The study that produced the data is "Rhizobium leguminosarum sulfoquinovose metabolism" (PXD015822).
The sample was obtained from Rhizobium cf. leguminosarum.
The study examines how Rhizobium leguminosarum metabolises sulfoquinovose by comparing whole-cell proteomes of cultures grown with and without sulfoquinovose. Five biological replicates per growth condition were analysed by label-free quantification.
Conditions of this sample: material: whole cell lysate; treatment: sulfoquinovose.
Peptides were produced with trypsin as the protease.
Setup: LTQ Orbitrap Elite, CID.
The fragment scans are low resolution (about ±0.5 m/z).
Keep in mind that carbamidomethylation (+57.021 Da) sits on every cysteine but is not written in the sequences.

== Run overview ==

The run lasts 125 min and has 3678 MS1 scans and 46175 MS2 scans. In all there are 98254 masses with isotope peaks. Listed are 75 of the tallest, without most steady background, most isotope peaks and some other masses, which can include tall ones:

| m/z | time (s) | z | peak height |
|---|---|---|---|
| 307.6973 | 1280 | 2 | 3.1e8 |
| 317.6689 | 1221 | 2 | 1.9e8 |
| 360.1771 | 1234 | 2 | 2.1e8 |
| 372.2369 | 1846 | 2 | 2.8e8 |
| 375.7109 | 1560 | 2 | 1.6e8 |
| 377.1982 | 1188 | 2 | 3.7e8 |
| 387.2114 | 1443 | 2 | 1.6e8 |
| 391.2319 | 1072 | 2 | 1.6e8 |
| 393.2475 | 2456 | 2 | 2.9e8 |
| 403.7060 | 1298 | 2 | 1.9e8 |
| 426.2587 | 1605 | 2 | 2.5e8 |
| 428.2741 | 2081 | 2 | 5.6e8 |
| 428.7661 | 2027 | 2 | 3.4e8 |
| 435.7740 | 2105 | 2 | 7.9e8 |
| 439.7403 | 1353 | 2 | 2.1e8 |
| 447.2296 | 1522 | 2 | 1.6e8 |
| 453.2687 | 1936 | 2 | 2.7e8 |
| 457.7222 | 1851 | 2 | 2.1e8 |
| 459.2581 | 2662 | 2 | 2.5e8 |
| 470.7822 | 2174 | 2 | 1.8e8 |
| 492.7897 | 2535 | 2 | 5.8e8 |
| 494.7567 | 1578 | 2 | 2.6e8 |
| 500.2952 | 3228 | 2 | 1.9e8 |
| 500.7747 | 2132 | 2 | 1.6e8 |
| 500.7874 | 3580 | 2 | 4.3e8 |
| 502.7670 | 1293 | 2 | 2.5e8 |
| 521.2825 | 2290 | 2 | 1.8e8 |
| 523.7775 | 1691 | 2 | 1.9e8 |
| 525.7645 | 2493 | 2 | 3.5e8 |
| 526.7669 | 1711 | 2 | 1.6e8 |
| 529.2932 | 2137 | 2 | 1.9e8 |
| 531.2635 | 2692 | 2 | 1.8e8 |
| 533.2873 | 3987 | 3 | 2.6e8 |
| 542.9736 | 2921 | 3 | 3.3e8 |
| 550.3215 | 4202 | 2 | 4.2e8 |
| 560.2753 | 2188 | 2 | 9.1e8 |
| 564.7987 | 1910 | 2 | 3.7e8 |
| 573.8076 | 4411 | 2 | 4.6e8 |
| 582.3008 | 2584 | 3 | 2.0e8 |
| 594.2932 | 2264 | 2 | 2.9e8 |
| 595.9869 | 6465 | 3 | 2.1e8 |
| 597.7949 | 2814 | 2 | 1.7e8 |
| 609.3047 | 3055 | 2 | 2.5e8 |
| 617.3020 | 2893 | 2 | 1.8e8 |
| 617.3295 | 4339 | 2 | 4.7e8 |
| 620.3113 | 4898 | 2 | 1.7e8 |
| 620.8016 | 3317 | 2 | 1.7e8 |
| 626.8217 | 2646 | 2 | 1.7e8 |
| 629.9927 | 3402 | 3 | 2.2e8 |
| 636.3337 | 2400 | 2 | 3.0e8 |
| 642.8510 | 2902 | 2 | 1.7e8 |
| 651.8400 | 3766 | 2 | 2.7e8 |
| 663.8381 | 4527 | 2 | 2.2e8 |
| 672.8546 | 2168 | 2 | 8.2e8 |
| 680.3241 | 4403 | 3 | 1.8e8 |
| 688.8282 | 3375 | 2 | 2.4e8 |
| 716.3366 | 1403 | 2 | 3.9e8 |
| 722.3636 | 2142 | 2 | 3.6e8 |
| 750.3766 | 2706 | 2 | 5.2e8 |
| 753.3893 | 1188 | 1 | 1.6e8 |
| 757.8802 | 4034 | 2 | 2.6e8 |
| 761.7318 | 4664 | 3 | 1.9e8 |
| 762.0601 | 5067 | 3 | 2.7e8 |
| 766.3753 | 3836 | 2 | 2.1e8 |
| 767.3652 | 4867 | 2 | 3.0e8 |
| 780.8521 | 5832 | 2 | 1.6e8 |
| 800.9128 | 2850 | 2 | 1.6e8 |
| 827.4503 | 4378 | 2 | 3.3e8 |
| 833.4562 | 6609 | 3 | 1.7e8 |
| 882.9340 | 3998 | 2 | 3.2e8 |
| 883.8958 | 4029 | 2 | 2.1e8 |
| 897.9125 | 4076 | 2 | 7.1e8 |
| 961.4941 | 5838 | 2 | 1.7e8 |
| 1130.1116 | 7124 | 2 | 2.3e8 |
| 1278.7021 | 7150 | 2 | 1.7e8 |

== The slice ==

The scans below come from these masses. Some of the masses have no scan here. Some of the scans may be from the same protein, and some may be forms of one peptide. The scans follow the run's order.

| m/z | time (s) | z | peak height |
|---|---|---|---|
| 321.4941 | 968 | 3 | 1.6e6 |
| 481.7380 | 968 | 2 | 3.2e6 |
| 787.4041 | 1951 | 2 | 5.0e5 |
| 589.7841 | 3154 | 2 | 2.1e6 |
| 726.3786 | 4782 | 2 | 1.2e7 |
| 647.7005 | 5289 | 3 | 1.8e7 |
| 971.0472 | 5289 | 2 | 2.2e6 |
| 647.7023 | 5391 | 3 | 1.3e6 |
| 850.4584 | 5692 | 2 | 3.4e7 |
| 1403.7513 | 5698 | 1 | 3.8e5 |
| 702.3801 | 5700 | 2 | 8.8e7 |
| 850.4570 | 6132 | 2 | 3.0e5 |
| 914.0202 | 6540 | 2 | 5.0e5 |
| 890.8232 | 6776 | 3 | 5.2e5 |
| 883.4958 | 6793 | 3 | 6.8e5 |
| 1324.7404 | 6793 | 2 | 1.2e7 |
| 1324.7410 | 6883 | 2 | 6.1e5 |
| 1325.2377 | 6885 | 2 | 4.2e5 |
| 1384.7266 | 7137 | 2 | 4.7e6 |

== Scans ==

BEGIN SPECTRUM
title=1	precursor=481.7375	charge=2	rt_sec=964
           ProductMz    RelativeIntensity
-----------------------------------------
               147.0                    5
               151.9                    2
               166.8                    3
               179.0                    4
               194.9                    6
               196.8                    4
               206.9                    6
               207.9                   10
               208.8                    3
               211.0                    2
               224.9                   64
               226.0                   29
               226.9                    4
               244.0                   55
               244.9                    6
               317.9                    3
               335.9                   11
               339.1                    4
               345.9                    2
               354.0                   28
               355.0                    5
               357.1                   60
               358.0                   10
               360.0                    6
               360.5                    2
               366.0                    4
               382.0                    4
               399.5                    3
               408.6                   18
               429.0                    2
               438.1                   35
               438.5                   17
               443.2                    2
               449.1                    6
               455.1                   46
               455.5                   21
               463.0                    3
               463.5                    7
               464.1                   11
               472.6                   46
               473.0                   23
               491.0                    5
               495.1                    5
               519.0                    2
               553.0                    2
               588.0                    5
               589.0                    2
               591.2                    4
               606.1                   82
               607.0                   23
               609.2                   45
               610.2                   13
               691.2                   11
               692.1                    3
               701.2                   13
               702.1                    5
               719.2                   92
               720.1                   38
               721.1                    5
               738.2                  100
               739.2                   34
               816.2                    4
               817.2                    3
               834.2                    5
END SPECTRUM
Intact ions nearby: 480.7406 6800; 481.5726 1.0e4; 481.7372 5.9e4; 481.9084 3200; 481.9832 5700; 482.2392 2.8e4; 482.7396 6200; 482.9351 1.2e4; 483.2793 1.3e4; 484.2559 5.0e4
Peptide matches:
1. SHEHDLPK (confidence 99%)
Annotation: 147.0: y1 +K | 244.0: y2 +P | 357.1: y3 +L | 609.2: y5 +HD | 738.2: y6 +E | 438.1: y7 2+ +H | 224.9: b2 +SH | 354.0: b3 +E | 491.0: b4 +H | 606.1: b5 +D | 719.2: b6 +L | 816.2: b7 +P | 408.6: b7 2+ | 339.1: y3-H2O | 591.2: y5-H2O | 206.9: b2-H2O | 335.9: b3-H2O | 588.0: b5-H2O | 701.2: b6-H2O | 463.0: a4 | 691.2: a6 | 472.6: parent-H2O 2+ | 355.0: b3 13C | 358.0: y3 13C | 589.0: b5-H2O 13C | 607.0: b5 13C | 610.2: y5 13C | 702.1: b6-H2O 13C | 720.1: b6 13C | 739.2: y6 13C | 817.2: b7 13C

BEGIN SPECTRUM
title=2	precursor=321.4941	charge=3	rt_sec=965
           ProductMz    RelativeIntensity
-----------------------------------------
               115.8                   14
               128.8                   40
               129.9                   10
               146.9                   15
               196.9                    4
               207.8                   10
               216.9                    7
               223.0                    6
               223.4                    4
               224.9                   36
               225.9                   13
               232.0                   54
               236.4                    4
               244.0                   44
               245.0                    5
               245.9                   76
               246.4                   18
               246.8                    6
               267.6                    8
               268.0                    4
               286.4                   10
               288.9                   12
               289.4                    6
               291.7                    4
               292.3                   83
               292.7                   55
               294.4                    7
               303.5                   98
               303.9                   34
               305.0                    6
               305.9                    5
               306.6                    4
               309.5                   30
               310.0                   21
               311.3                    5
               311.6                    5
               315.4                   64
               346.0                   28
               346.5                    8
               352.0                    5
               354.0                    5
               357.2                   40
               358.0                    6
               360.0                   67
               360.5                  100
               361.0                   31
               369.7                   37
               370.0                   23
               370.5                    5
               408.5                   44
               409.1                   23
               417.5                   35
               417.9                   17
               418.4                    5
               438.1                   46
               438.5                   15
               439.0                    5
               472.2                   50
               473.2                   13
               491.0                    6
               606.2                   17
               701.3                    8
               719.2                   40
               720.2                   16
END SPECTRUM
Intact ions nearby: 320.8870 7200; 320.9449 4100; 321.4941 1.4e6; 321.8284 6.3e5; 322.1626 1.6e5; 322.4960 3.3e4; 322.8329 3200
The same neutral mass as scan 1, in a different charge state and at about the same time. Shared peaks include scan 1's b4, b5, b6, b7 2+, y1, y2, y3 and y7 2+.
Peptide matches:
1. SHEHDLPK (confidence 99%)
Annotation: 146.9: y1 +K | 244.0: y2 +P | 357.2: y3 +L | 472.2: y4 +D | 369.7: y6 2+ +EH | 438.1: y7 2+ +H | 292.7: y7 3+ | 224.9: b2 +SH | 354.0: b3 +E | 491.0: b4 +H | 245.9: b4 2+ | 606.2: b5 +D | 303.5: b5 2+ | 719.2: b6 +L | 360.5: b6 2+ | 408.5: b7 2+ +P | 315.4: parent-H2O 3+ | 358.0: y3 13C | 473.2: y4 13C | 720.2: b6 13C

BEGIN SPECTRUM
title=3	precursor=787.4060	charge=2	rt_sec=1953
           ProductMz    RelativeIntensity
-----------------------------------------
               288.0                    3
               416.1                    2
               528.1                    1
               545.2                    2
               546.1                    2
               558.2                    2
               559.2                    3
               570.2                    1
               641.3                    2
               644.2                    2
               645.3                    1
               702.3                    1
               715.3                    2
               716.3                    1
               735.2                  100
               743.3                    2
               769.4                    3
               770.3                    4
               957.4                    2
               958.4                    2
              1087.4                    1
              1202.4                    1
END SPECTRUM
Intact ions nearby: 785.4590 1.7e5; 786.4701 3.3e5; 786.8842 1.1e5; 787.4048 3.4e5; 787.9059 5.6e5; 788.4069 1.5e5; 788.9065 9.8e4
Peptide matches: none found

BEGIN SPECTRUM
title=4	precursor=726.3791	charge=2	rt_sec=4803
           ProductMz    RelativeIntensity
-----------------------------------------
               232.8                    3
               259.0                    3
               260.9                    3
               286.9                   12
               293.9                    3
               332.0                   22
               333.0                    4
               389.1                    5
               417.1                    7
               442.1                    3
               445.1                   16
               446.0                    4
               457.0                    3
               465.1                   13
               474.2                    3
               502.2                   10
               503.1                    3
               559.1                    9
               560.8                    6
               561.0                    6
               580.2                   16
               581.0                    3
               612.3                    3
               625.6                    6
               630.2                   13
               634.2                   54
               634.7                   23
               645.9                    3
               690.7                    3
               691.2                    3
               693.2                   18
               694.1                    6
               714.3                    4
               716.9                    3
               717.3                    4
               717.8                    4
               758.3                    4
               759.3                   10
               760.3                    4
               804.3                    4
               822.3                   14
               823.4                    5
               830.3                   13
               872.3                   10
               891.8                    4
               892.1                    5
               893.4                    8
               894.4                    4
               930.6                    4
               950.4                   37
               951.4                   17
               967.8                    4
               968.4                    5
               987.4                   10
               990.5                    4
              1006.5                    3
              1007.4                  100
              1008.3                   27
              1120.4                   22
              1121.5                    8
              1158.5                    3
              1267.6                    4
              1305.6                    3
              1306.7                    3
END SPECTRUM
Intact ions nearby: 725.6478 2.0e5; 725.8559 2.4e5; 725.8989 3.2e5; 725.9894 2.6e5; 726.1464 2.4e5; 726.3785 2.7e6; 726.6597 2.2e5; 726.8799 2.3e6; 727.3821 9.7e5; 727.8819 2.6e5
Peptide matches:
1. ALFIGGAELDGNFK (confidence 99%)
Annotation: 293.9: y2 +FK | 465.1: y4 +GN | 580.2: y5 +D | 693.2: y6 +L | 822.3: y7 +E | 893.4: y8 +A | 950.4: y9 +G | 1007.4: y10 +G | 1120.4: y11 +I | 560.8: y11 2+ | 1267.6: y12 +F | 634.2: y12 2+ | 690.7: y13 2+ +L | 332.0: b3 +ALF | 445.1: b4 +I | 502.2: b5 +G | 559.1: b6 +G | 630.2: b7 +A | 759.3: b8 +E | 872.3: b9 +L | 987.4: b10 +D | 1158.5: b12 +GN | 1305.6: b13 +F | 804.3: y7-H2O | 612.3: b7-H2O | 417.1: a4 | 474.2: a5 | 717.3: parent-H2O 2+ | 446.0: b4 13C | 503.1: b5 13C | 581.0: y5 13C | 694.1: y6 13C | 760.3: b8 13C | 823.4: y7 13C | 894.4: y8 13C | 951.4: y9 13C | 1008.3: y10 13C | 1121.5: y11 13C | 1306.7: b13 13C

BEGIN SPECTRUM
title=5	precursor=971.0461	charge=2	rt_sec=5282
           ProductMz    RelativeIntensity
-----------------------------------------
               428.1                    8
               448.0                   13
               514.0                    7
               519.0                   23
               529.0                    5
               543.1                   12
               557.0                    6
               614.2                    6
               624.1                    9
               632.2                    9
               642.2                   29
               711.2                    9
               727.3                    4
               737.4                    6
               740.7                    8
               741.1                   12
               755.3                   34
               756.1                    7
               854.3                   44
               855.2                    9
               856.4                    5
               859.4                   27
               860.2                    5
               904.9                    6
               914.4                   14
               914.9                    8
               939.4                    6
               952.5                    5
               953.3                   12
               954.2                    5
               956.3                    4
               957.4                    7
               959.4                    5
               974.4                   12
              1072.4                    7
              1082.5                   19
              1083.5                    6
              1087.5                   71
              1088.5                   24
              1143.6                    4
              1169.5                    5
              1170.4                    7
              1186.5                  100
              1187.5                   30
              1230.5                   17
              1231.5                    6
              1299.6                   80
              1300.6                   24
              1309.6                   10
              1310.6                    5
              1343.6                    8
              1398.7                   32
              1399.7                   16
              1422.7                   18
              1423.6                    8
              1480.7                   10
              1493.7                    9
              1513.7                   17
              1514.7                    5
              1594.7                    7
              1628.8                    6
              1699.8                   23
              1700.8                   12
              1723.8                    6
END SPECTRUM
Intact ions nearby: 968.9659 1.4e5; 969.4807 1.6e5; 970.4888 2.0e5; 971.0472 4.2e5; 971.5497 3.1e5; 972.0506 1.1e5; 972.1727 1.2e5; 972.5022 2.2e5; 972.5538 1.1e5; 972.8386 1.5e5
Peptide matches:
1. IKADDVIVIDNLIATEAK (confidence 99%)
Annotation: 448.0: y4 | 519.0: y5 +A | 632.2: y6 +I | 859.4: y8 +NL | 974.4: y9 +D | 1087.5: y10 +I | 1186.5: y11 +V | 1299.6: y12 +I | 1398.7: y13 +V | 1513.7: y14 +D | 1628.8: y15 +D | 1699.8: y16 +A | 914.4: y17 2+ +K | 428.1: b4 | 543.1: b5 +D | 642.2: b6 +V | 755.3: b7 +I | 854.3: b8 +V | 1082.5: b10 +ID | 1309.6: b12 +NL | 1422.7: b13 +I | 1493.7: b14 +A | 1594.7: b15 +T | 1723.8: b16 +E | 957.4: y9-NH3 | 1169.5: y11-NH3 | 624.1: b6-H2O | 737.4: b7-H2O | 939.4: a9 | 756.1: b7 13C | 855.2: b8 13C | 860.2: y8 13C | 1083.5: b10 13C | 1088.5: y10 13C | 1187.5: y11 13C | 1300.6: y12 13C | 1310.6: b12 13C | 1399.7: y13 13C | 1423.6: b13 13C | 1514.7: y14 13C | 1700.8: y16 13C

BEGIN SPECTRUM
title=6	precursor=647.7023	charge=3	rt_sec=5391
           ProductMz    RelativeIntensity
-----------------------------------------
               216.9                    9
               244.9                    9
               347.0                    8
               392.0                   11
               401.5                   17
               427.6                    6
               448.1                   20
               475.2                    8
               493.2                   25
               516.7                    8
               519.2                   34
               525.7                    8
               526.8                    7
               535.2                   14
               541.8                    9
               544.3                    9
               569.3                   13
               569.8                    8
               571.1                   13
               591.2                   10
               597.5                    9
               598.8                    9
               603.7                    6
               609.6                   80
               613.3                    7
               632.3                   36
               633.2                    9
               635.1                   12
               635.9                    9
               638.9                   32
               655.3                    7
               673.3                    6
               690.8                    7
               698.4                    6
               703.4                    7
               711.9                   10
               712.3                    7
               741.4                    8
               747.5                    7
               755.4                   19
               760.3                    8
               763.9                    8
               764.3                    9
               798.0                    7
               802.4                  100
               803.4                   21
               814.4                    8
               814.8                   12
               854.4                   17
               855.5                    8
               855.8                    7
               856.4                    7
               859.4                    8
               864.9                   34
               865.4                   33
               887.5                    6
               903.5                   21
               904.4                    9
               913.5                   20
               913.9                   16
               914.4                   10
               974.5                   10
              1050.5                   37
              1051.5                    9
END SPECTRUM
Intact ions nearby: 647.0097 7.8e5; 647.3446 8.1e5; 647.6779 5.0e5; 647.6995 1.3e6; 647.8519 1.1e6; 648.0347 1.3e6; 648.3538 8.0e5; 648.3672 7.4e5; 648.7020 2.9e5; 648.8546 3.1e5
Same neutral mass as scan 5, in a different charge state, but 2 min later. Shared peaks include scan 5's b7, b8, y4, y5, y6, y8 and y9.
Peptide matches:
1. IKADDVIVIDNLIATEAK (confidence 99%)
Annotation: 347.0: y3 +EAK | 448.1: y4 +T | 519.2: y5 +A | 632.3: y6 +I | 859.4: y8 +NL | 974.5: y9 +D | 544.3: y10 2+ +I | 814.8: y15 2+ | 755.4: b7 | 854.4: b8 +V | 427.6: b8 2+ | 541.8: b10 2+ +ID | 655.3: b12 2+ +NL | 711.9: b13 2+ +I | 747.5: b14 2+ +A | 798.0: b15 2+ +T | 690.8: y13-H2O 2+ | 475.2: b9-H2O 2+ | 633.2: y6 13C | 855.5: b8 13C

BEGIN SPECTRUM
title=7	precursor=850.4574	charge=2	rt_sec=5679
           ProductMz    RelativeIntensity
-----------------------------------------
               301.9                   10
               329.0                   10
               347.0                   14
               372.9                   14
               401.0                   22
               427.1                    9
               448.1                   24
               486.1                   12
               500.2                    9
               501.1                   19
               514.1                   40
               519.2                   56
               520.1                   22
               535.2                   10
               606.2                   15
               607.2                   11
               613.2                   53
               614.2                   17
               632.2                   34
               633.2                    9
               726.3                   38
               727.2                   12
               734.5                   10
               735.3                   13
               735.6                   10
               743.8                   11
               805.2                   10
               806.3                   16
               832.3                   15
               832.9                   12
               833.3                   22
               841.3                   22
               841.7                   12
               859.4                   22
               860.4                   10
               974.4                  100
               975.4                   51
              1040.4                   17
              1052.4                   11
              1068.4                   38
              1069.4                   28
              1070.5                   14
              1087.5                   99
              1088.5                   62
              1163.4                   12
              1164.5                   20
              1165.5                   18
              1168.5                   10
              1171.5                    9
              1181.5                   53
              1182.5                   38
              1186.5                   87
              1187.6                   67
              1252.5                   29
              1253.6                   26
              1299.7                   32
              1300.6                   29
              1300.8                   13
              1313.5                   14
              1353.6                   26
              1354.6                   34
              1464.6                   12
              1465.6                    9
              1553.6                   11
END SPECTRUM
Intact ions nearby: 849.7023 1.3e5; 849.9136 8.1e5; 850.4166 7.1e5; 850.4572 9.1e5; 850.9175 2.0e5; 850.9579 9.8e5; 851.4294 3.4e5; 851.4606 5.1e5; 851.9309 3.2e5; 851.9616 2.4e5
Against scan 5, this peptide measures about 241.18 Da lighter. Shared peaks include scan 5's y4, y5, y6, y8, y9, y10, y11 and y12. Moved by the same mass: that scan's b5 to 301.9 (b3 here), b6 to 401.0 (b4 here), b7 to 514.1 (b5 here), b8 to 613.2 (b6 here), b12 to 1068.4 (b10 here).
Peptide matches:
1. ADDVIVIDNLIATEAK (confidence 99%)
Annotation: 347.0: y3 +EAK | 448.1: y4 +T | 519.2: y5 +A | 632.2: y6 +I | 859.4: y8 +NL | 974.4: y9 +D | 1087.5: y10 +I | 1186.5: y11 +V | 1299.7: y12 +I | 301.9: b3 +ADD | 401.0: b4 +V | 514.1: b5 +I | 613.2: b6 +V | 726.3: b7 +I | 1068.4: b10 +DNL | 1181.5: b11 +I | 1252.5: b12 +A | 1353.6: b13 +T | 1553.6: b15 +EA | 329.0: y3-H2O | 501.1: y5-H2O | 1168.5: y11-H2O | 1163.4: b11-H2O | 1164.5: b11-NH3 | 1464.6: b14-H2O | 486.1: a5 | 1040.4: a10 | 520.1: y5 13C | 633.2: y6 13C | 727.2: b7 13C | 860.4: y8 13C | 975.4: y9 13C | 1069.4: b10 13C | 1088.5: y10 13C | 1165.5: b11-NH3 13C | 1182.5: b11 13C | 1187.6: y11 13C | 1253.6: b12 13C | 1300.6: y12 13C

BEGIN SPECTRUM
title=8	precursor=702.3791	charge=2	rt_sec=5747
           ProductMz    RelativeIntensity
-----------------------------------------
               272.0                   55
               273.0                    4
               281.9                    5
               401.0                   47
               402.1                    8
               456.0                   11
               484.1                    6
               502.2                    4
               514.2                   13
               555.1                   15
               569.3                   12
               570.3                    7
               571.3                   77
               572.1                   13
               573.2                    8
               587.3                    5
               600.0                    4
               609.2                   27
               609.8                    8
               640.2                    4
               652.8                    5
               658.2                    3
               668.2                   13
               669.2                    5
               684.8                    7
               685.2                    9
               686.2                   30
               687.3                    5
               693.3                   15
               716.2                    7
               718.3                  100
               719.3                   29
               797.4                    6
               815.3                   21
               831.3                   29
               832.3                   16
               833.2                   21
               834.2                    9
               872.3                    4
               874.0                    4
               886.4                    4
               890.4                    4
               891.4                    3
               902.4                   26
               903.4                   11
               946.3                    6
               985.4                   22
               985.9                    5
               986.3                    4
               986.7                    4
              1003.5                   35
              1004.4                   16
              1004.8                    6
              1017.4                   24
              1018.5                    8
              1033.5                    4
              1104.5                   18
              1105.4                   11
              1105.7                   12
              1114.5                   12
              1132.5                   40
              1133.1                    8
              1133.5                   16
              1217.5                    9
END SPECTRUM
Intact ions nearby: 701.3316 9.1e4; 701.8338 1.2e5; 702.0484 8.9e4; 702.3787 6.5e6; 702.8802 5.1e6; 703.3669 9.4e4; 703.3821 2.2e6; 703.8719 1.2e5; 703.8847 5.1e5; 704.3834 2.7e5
Peptide matches:
1. VSLSDAIFGLEPR (confidence 99%)
Annotation: 272.0: y2 +PR | 401.0: y3 +E | 514.2: y4 +L | 571.3: y5 +G | 718.3: y6 +F | 831.3: y7 +I | 902.4: y8 +A | 1017.4: y9 +D | 1104.5: y10 +S | 1217.5: y11 +L | 609.2: y11 2+ | 652.8: y12 2+ +S | 502.2: b5 | 573.2: b6 +A | 686.2: b7 +I | 833.2: b8 +F | 890.4: b9 +G | 1003.5: b10 +L | 1132.5: b11 +E | 281.9: b3-H2O | 484.1: b5-H2O | 555.1: b6-H2O | 668.2: b7-H2O | 815.3: b8-H2O | 872.3: b9-H2O | 985.4: b10-H2O | 1114.5: b11-H2O | 693.3: parent-H2O 2+ | 402.1: y3 13C | 572.1: y5 13C | 669.2: b7-H2O 13C | 687.3: b7 13C | 719.3: y6 13C | 832.3: y7 13C | 834.2: b8 13C | 903.4: y8 13C | 1004.4: b10 13C | 1018.5: y9 13C | 1105.4: y10 13C

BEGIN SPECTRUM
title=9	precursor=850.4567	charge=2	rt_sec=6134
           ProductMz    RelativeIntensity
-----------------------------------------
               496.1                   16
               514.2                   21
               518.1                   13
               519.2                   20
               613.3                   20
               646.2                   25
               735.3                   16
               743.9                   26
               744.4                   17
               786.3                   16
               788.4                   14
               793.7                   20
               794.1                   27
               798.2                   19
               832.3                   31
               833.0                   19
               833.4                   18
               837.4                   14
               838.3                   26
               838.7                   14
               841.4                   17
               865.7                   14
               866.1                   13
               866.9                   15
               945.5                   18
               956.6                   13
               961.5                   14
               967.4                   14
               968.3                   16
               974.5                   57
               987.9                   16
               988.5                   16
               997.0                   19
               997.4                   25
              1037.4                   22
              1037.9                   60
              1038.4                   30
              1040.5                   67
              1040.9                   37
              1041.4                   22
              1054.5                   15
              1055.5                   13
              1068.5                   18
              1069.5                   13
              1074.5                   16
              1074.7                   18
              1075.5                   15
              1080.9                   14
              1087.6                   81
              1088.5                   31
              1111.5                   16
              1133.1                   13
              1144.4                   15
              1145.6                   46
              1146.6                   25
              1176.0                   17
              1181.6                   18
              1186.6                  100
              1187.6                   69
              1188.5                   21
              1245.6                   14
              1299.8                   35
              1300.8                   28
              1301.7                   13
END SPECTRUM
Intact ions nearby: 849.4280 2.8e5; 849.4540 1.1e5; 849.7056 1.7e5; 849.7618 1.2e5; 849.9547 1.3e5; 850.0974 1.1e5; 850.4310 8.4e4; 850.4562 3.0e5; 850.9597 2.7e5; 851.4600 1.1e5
The same precursor as scan 7, but 8 min later. The peaks in common include scan 7's b6, b10, b11, y5, y9, y10, y11 and y12.
Peptide matches:
1. ADDVIVIDNLIATEAK (confidence 90%)
Annotation: 519.2: y5 | 974.5: y9 | 1087.6: y10 +I | 1186.6: y11 +V | 1299.8: y12 +I | 514.2: b5 | 613.3: b6 +V | 1068.5: b10 | 1181.6: b11 +I | 496.1: b5-H2O | 1069.5: b10 13C | 1088.5: y10 13C | 1187.6: y11 13C | 1300.8: y12 13C

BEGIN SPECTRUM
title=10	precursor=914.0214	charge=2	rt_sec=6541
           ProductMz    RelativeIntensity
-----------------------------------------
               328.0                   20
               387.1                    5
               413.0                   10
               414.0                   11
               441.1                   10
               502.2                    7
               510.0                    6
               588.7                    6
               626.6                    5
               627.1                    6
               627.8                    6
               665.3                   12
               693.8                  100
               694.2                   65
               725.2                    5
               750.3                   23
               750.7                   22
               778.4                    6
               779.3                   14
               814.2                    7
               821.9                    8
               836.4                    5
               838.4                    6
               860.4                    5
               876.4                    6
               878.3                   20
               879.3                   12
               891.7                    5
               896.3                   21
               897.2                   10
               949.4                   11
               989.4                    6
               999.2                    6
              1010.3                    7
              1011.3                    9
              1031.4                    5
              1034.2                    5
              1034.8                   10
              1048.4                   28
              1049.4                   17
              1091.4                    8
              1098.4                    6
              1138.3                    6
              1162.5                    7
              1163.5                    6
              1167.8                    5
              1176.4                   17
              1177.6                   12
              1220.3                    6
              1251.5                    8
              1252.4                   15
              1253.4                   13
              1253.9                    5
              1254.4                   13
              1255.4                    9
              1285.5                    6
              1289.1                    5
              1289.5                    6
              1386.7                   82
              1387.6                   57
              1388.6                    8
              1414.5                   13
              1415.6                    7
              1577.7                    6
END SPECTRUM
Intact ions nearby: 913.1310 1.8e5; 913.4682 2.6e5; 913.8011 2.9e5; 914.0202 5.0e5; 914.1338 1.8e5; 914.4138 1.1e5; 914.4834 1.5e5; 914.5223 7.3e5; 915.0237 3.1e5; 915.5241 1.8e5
Peptide matches:
1. IDVLPIQGINVYDIVR (confidence 99%)
Annotation: 387.1: y3 +IVR | 502.2: y4 +D | 665.3: y5 +Y | 878.3: y7 +NV | 1048.4: y9 +GI | 1176.4: y10 +Q | 588.7: y10 2+ | 1289.5: y11 +I | 1386.7: y12 +P | 693.8: y12 2+ | 750.3: y13 2+ +L | 328.0: b3 +IDV | 441.1: b4 +L | 779.3: b7 +PIQ | 836.4: b8 +G | 949.4: b9 +I | 1162.5: b11 +NV | 860.4: y7-H2O | 1031.4: y9-NH3 | 879.3: y7 13C | 1049.4: y9 13C | 1163.5: b11 13C | 1177.6: y10 13C | 1387.6: y12 13C

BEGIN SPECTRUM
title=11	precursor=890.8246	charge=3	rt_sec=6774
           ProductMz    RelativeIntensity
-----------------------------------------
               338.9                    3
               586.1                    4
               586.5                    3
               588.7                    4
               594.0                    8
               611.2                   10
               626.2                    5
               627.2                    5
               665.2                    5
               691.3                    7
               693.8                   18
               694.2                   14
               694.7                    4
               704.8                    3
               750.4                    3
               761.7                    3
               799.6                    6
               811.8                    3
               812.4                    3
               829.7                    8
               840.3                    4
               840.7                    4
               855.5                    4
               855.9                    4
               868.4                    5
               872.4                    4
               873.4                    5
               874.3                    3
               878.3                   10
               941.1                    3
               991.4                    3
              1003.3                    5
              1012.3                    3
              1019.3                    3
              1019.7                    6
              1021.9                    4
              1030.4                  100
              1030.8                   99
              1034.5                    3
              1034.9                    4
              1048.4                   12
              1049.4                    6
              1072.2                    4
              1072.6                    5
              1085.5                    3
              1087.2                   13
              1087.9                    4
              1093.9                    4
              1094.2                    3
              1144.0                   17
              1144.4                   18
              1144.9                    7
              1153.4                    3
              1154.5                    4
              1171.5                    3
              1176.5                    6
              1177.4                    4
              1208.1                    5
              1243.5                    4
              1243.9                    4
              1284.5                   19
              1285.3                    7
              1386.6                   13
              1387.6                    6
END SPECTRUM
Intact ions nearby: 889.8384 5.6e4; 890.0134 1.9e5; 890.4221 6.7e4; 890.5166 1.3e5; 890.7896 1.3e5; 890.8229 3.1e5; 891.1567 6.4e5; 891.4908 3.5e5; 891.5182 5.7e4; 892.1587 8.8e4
Relative to scan 10, this peptide measures about 843.42 Da heavier. The peaks in common include scan 10's y5, y7, y9, y10, y10 2+, y12, y12 2+ and y13 2+. Shifted by that mass: scan 10's b3 to 1171.5 (b11 here), b4 to 1284.5 (b12 here).
Peptide matches:
1. LAAQNIPNIDVLPIQGINVYDIVR and a sodium ion in place of a proton (+21.982 Da), position not fixed by the fragments (confidence 90%)
Annotation: 665.2: y5 | 878.3: y7 +NV | 991.4: y8 +I | 1048.4: y9 +G | 1176.5: y10 +Q | 588.7: y10 2+ | 1386.6: y12 +PI | 693.8: y12 2+ | 750.4: y13 2+ +L | 868.4: y15 2+ +D[+21.9819]V | 1030.4: y18 2+ +PNI | 1087.2: y19 2+ +I | 1144.4: y20 2+ +N | 1208.1: y21 2+ +Q | 1243.5: y22 2+ +A | 611.2: b6 | 1171.5: b11 | 1284.5: b12 +L | 811.8: b15 2+ +PIQ | 840.3: b16 2+ +G | 1154.5: b11-NH3 | 1049.4: y9 13C | 1177.4: y10 13C | 1285.3: b12 13C | 1387.6: y12 13C

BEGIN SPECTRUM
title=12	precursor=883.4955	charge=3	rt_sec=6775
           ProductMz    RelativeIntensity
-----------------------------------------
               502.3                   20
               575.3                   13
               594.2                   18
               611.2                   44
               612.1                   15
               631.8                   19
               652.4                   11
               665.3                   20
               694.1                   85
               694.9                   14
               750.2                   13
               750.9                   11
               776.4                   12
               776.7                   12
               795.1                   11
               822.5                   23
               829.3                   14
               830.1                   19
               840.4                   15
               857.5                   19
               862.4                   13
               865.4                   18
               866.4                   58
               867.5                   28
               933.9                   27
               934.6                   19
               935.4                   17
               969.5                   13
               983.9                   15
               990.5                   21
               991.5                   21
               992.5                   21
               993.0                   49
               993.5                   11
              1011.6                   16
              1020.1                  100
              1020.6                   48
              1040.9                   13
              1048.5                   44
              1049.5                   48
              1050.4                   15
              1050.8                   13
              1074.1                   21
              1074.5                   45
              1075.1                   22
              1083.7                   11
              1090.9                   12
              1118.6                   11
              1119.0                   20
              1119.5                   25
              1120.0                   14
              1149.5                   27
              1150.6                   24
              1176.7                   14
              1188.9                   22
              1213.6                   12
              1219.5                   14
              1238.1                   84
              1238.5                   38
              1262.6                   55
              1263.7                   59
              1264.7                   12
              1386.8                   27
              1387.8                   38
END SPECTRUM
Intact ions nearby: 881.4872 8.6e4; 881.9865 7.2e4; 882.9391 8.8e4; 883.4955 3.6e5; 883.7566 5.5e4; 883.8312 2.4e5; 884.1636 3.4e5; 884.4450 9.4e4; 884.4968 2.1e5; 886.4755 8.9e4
Compared with scan 11, the neutral mass is about 21.99 Da lighter. Recurring here: scan 11's b6, y5, y8, y9, y10, y12, y12 2+ and y13 2+. Shifted by that mass, divided by the ion's charge: that scan's b11 to 1149.5, b12 to 1262.6, y15 2+ to 857.5.
Peptide matches:
1. LAAQNIPNIDVLPIQGINVYDIVR (confidence 90%)
Annotation: 502.3: y4 | 665.3: y5 +Y | 991.5: y8 +INV | 1048.5: y9 +G | 1176.7: y10 +Q | 1386.8: y12 +PI | 694.1: y12 2+ | 750.9: y13 2+ +L | 857.5: y15 2+ +DV | 611.2: b6 | 822.5: b8 +PN | 1149.5: b11 +IDV | 1262.6: b12 +L | 631.8: b12 2+ | 993.0: b19 2+ | 1074.5: b20 2+ +Y | 1238.1: b23 2+ +DIV | 612.1: b6 13C | 1150.6: b11 13C

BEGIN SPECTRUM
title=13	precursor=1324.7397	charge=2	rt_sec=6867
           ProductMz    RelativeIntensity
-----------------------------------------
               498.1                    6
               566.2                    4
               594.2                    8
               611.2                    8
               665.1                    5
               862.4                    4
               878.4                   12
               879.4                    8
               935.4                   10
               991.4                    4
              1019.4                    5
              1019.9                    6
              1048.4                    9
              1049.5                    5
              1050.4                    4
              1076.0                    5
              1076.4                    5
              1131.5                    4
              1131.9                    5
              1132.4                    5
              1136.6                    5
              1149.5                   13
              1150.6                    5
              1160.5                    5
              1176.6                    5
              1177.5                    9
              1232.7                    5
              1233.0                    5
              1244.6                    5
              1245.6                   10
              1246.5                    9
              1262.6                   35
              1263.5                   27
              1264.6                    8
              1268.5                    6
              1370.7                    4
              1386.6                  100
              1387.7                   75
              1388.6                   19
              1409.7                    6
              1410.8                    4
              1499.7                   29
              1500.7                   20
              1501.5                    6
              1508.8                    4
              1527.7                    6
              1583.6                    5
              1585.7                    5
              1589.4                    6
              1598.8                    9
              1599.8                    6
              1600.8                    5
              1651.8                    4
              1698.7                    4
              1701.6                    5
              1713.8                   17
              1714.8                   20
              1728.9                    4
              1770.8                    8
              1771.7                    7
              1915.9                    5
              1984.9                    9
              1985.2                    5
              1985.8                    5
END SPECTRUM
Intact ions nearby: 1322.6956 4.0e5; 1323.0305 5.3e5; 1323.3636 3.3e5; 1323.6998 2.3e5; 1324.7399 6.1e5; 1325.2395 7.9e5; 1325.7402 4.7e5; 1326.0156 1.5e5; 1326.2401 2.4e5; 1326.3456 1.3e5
The same neutral mass as scan 12, in a different charge state, but 2 min later. Recurring here: that scan's b6, b11, b12, y5, y8, y9, y10 and y12.
Peptide matches:
1. LAAQNIPNIDVLPIQGINVYDIVR (confidence 99%)
Annotation: 665.1: y5 | 878.4: y7 +NV | 991.4: y8 +I | 1048.4: y9 +G | 1176.6: y10 +Q | 1386.6: y12 +PI | 1499.7: y13 +L | 1598.8: y14 +V | 1713.8: y15 +D | 1019.4: y18 2+ +PNI | 1076.0: y19 2+ +I | 1232.7: y22 2+ +AQN | 498.1: b5 | 611.2: b6 +I | 935.4: b9 +PNI | 1050.4: b10 +D | 1149.5: b11 +V | 1262.6: b12 +L | 1600.8: b15 +PIQ | 1770.8: b17 +GI | 594.2: b6-NH3 | 1131.5: b11-H2O | 1132.4: b11-NH3 | 1244.6: b12-H2O | 1245.6: b12-NH3 | 879.4: y7 13C | 1049.5: y9 13C | 1150.6: b11 13C | 1246.5: b12-NH3 13C | 1263.5: b12 13C | 1387.7: y12 13C | 1500.7: y13 13C | 1599.8: y14 13C | 1714.8: y15 13C | 1771.7: b17 13C

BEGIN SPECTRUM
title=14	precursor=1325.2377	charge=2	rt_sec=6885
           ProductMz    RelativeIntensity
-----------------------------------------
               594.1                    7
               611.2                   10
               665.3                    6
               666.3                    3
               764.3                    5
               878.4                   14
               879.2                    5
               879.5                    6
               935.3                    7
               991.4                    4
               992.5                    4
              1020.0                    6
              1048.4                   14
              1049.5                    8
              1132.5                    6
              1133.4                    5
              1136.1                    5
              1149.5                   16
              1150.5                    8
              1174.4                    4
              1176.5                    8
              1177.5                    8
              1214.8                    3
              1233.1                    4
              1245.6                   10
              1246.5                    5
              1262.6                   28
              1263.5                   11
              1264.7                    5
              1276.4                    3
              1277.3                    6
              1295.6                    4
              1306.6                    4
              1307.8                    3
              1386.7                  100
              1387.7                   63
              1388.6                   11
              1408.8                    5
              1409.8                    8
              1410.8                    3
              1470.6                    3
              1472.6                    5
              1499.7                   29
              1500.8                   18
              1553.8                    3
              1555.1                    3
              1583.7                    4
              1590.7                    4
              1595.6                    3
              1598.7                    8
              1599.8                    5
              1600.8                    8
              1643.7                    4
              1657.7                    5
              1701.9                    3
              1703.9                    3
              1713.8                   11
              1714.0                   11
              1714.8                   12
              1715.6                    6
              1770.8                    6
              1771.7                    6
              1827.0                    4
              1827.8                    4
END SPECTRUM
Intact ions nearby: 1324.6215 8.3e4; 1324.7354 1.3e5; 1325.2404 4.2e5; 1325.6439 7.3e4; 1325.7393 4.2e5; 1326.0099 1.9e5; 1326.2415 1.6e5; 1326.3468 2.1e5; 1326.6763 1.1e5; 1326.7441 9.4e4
Peptide matches:
1. LAAQNIPNIDVLPIQGINVYDIVR isolated at M+1 (confidence 65%)
2. LAAQNIPNIDVLPIQGIN[+0.9840]VYDIVR (confidence 20%)
The extra dalton could be deamidation or an isotope peak.
Annotation for the leading candidate: 665.3: y5 | 764.3: y6 +V | 878.4: y7 +N | 991.4: y8 +I | 1048.4: y9 +G | 1176.5: y10 +Q | 1386.7: y12 +PI | 1499.7: y13 +L | 1598.7: y14 +V | 1713.8: y15 +D | 1827.0: y16 +I | 611.2: b6 | 935.3: b9 +PNI | 1149.5: b11 +DV | 1262.6: b12 +L | 1472.6: b14 +PI | 1600.8: b15 +Q | 1657.7: b16 +G | 1770.8: b17 +I | 1132.5: b11-NH3 | 1245.6: b12-NH3 | 666.3: y5 13C | 879.2: y7 13C | 1049.5: y9 13C | 1133.4: b11-NH3 13C | 1150.5: b11 13C | 1246.5: b12-NH3 13C | 1263.5: b12 13C | 1387.7: y12 13C | 1500.8: y13 13C | 1599.8: y14 13C | 1771.7: b17 13C | 1827.8: y16 13C

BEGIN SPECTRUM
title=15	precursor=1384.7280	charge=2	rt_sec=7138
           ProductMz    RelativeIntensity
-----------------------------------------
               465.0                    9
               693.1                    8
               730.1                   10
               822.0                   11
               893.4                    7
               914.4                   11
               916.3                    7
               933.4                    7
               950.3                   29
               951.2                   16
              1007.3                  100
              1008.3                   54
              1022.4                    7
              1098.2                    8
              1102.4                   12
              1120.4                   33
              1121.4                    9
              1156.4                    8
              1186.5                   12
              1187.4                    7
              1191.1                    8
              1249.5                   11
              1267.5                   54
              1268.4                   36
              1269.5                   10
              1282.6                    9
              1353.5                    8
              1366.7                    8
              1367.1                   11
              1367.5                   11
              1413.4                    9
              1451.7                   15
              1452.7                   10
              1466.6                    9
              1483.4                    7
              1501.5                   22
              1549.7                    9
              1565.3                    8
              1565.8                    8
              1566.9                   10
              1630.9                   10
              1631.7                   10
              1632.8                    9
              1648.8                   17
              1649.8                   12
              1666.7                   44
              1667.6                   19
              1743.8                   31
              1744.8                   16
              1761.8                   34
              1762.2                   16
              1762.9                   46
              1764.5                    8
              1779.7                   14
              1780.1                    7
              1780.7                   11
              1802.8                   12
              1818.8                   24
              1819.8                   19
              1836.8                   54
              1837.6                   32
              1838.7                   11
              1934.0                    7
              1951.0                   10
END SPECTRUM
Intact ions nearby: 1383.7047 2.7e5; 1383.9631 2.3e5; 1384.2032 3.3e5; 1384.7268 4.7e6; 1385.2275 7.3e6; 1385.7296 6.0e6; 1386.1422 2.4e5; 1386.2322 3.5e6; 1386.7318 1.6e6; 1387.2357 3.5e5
Against scan 4, this peptide measures about 1316.70 Da heavier. Shared peaks include scan 4's y4, y6, y8, y9, y10, y11 and y12. Shifted by that mass: scan 4's b3 to 1648.8 (b16 here), b4 to 1761.8 (b17 here), b5 to 1818.8 (b18 here).
Peptide matches:
1. ALASVFETLGLTNALFIGGAELDGNFK (confidence 99%)
Annotation: 465.0: y4 | 693.1: y6 +LD | 893.4: y8 +AE | 950.3: y9 +G | 1007.3: y10 +G | 1120.4: y11 +I | 1267.5: y12 +F | 1451.7: y14 +AL | 1565.8: y15 +N | 1666.7: y16 +T | 1779.7: y17 +L | 1836.8: y18 +G | 1102.4: b11 | 1501.5: b15 | 1648.8: b16 +F | 1761.8: b17 +I | 1818.8: b18 +G | 933.4: y9-NH3 | 1249.5: y12-H2O | 914.4: b9-H2O | 1186.5: b12-NH3 | 1743.8: b17-H2O | 951.2: y9 13C | 1008.3: y10 13C | 1121.4: y11 13C | 1187.4: b12-NH3 13C | 1268.4: y12 13C | 1452.7: y14 13C | 1649.8: b16 13C | 1667.6: y16 13C | 1837.6: y18 13C

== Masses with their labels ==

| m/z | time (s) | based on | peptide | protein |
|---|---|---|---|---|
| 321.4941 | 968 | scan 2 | SHEHDLPK | rplD |
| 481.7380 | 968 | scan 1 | SHEHDLPK | rplD |
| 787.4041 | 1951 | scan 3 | no label | - |
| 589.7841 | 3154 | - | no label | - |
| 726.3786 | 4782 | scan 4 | ALFIGGAELDGNFK | rplD |
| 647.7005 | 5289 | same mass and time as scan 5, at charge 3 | IKADDVIVIDNLIATEAK | a variant or close relative of rplD |
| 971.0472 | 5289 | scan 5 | IKADDVIVIDNLIATEAK | a variant or close relative of rplD |
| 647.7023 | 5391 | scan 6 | IKADDVIVIDNLIATEAK | a variant or close relative of rplD |
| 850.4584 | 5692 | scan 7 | ADDVIVIDNLIATEAK | a variant or close relative of rplD |
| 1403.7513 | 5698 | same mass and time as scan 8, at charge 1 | VSLSDAIFGLEPR | rplD |
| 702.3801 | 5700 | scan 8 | VSLSDAIFGLEPR | rplD |
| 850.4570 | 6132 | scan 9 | ADDVIVIDNLIATEAK | a variant or close relative of rplD |
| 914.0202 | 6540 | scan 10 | IDVLPIQGINVYDIVR | rplD |
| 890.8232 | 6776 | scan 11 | LAAQNIPNIDVLPIQGINVYDIVR and a sodium ion in place of a proton (+21.982 Da), position not fixed by the fragments | rplD |
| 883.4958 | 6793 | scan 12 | LAAQNIPNIDVLPIQGINVYDIVR | rplD |
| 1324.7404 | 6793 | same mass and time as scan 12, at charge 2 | LAAQNIPNIDVLPIQGINVYDIVR | rplD |
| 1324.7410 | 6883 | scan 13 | LAAQNIPNIDVLPIQGINVYDIVR | rplD |
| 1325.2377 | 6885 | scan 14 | LAAQNIPNIDVLPIQGINVYDIVR isolated at M+1 (uncertain) | rplD |
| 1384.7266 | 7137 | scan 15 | ALASVFETLGLTNALFIGGAELDGNFK | rplD |

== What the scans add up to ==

- Scans 1, 2, 4, 5, 6, 7, 8, 9, 10, 11, 12, 13, 14 and 15: 8 peptides of Large ribosomal subunit protein uL4 (rplD, B5ZYT6, Rhizobium leguminosarum) or of its close relatives.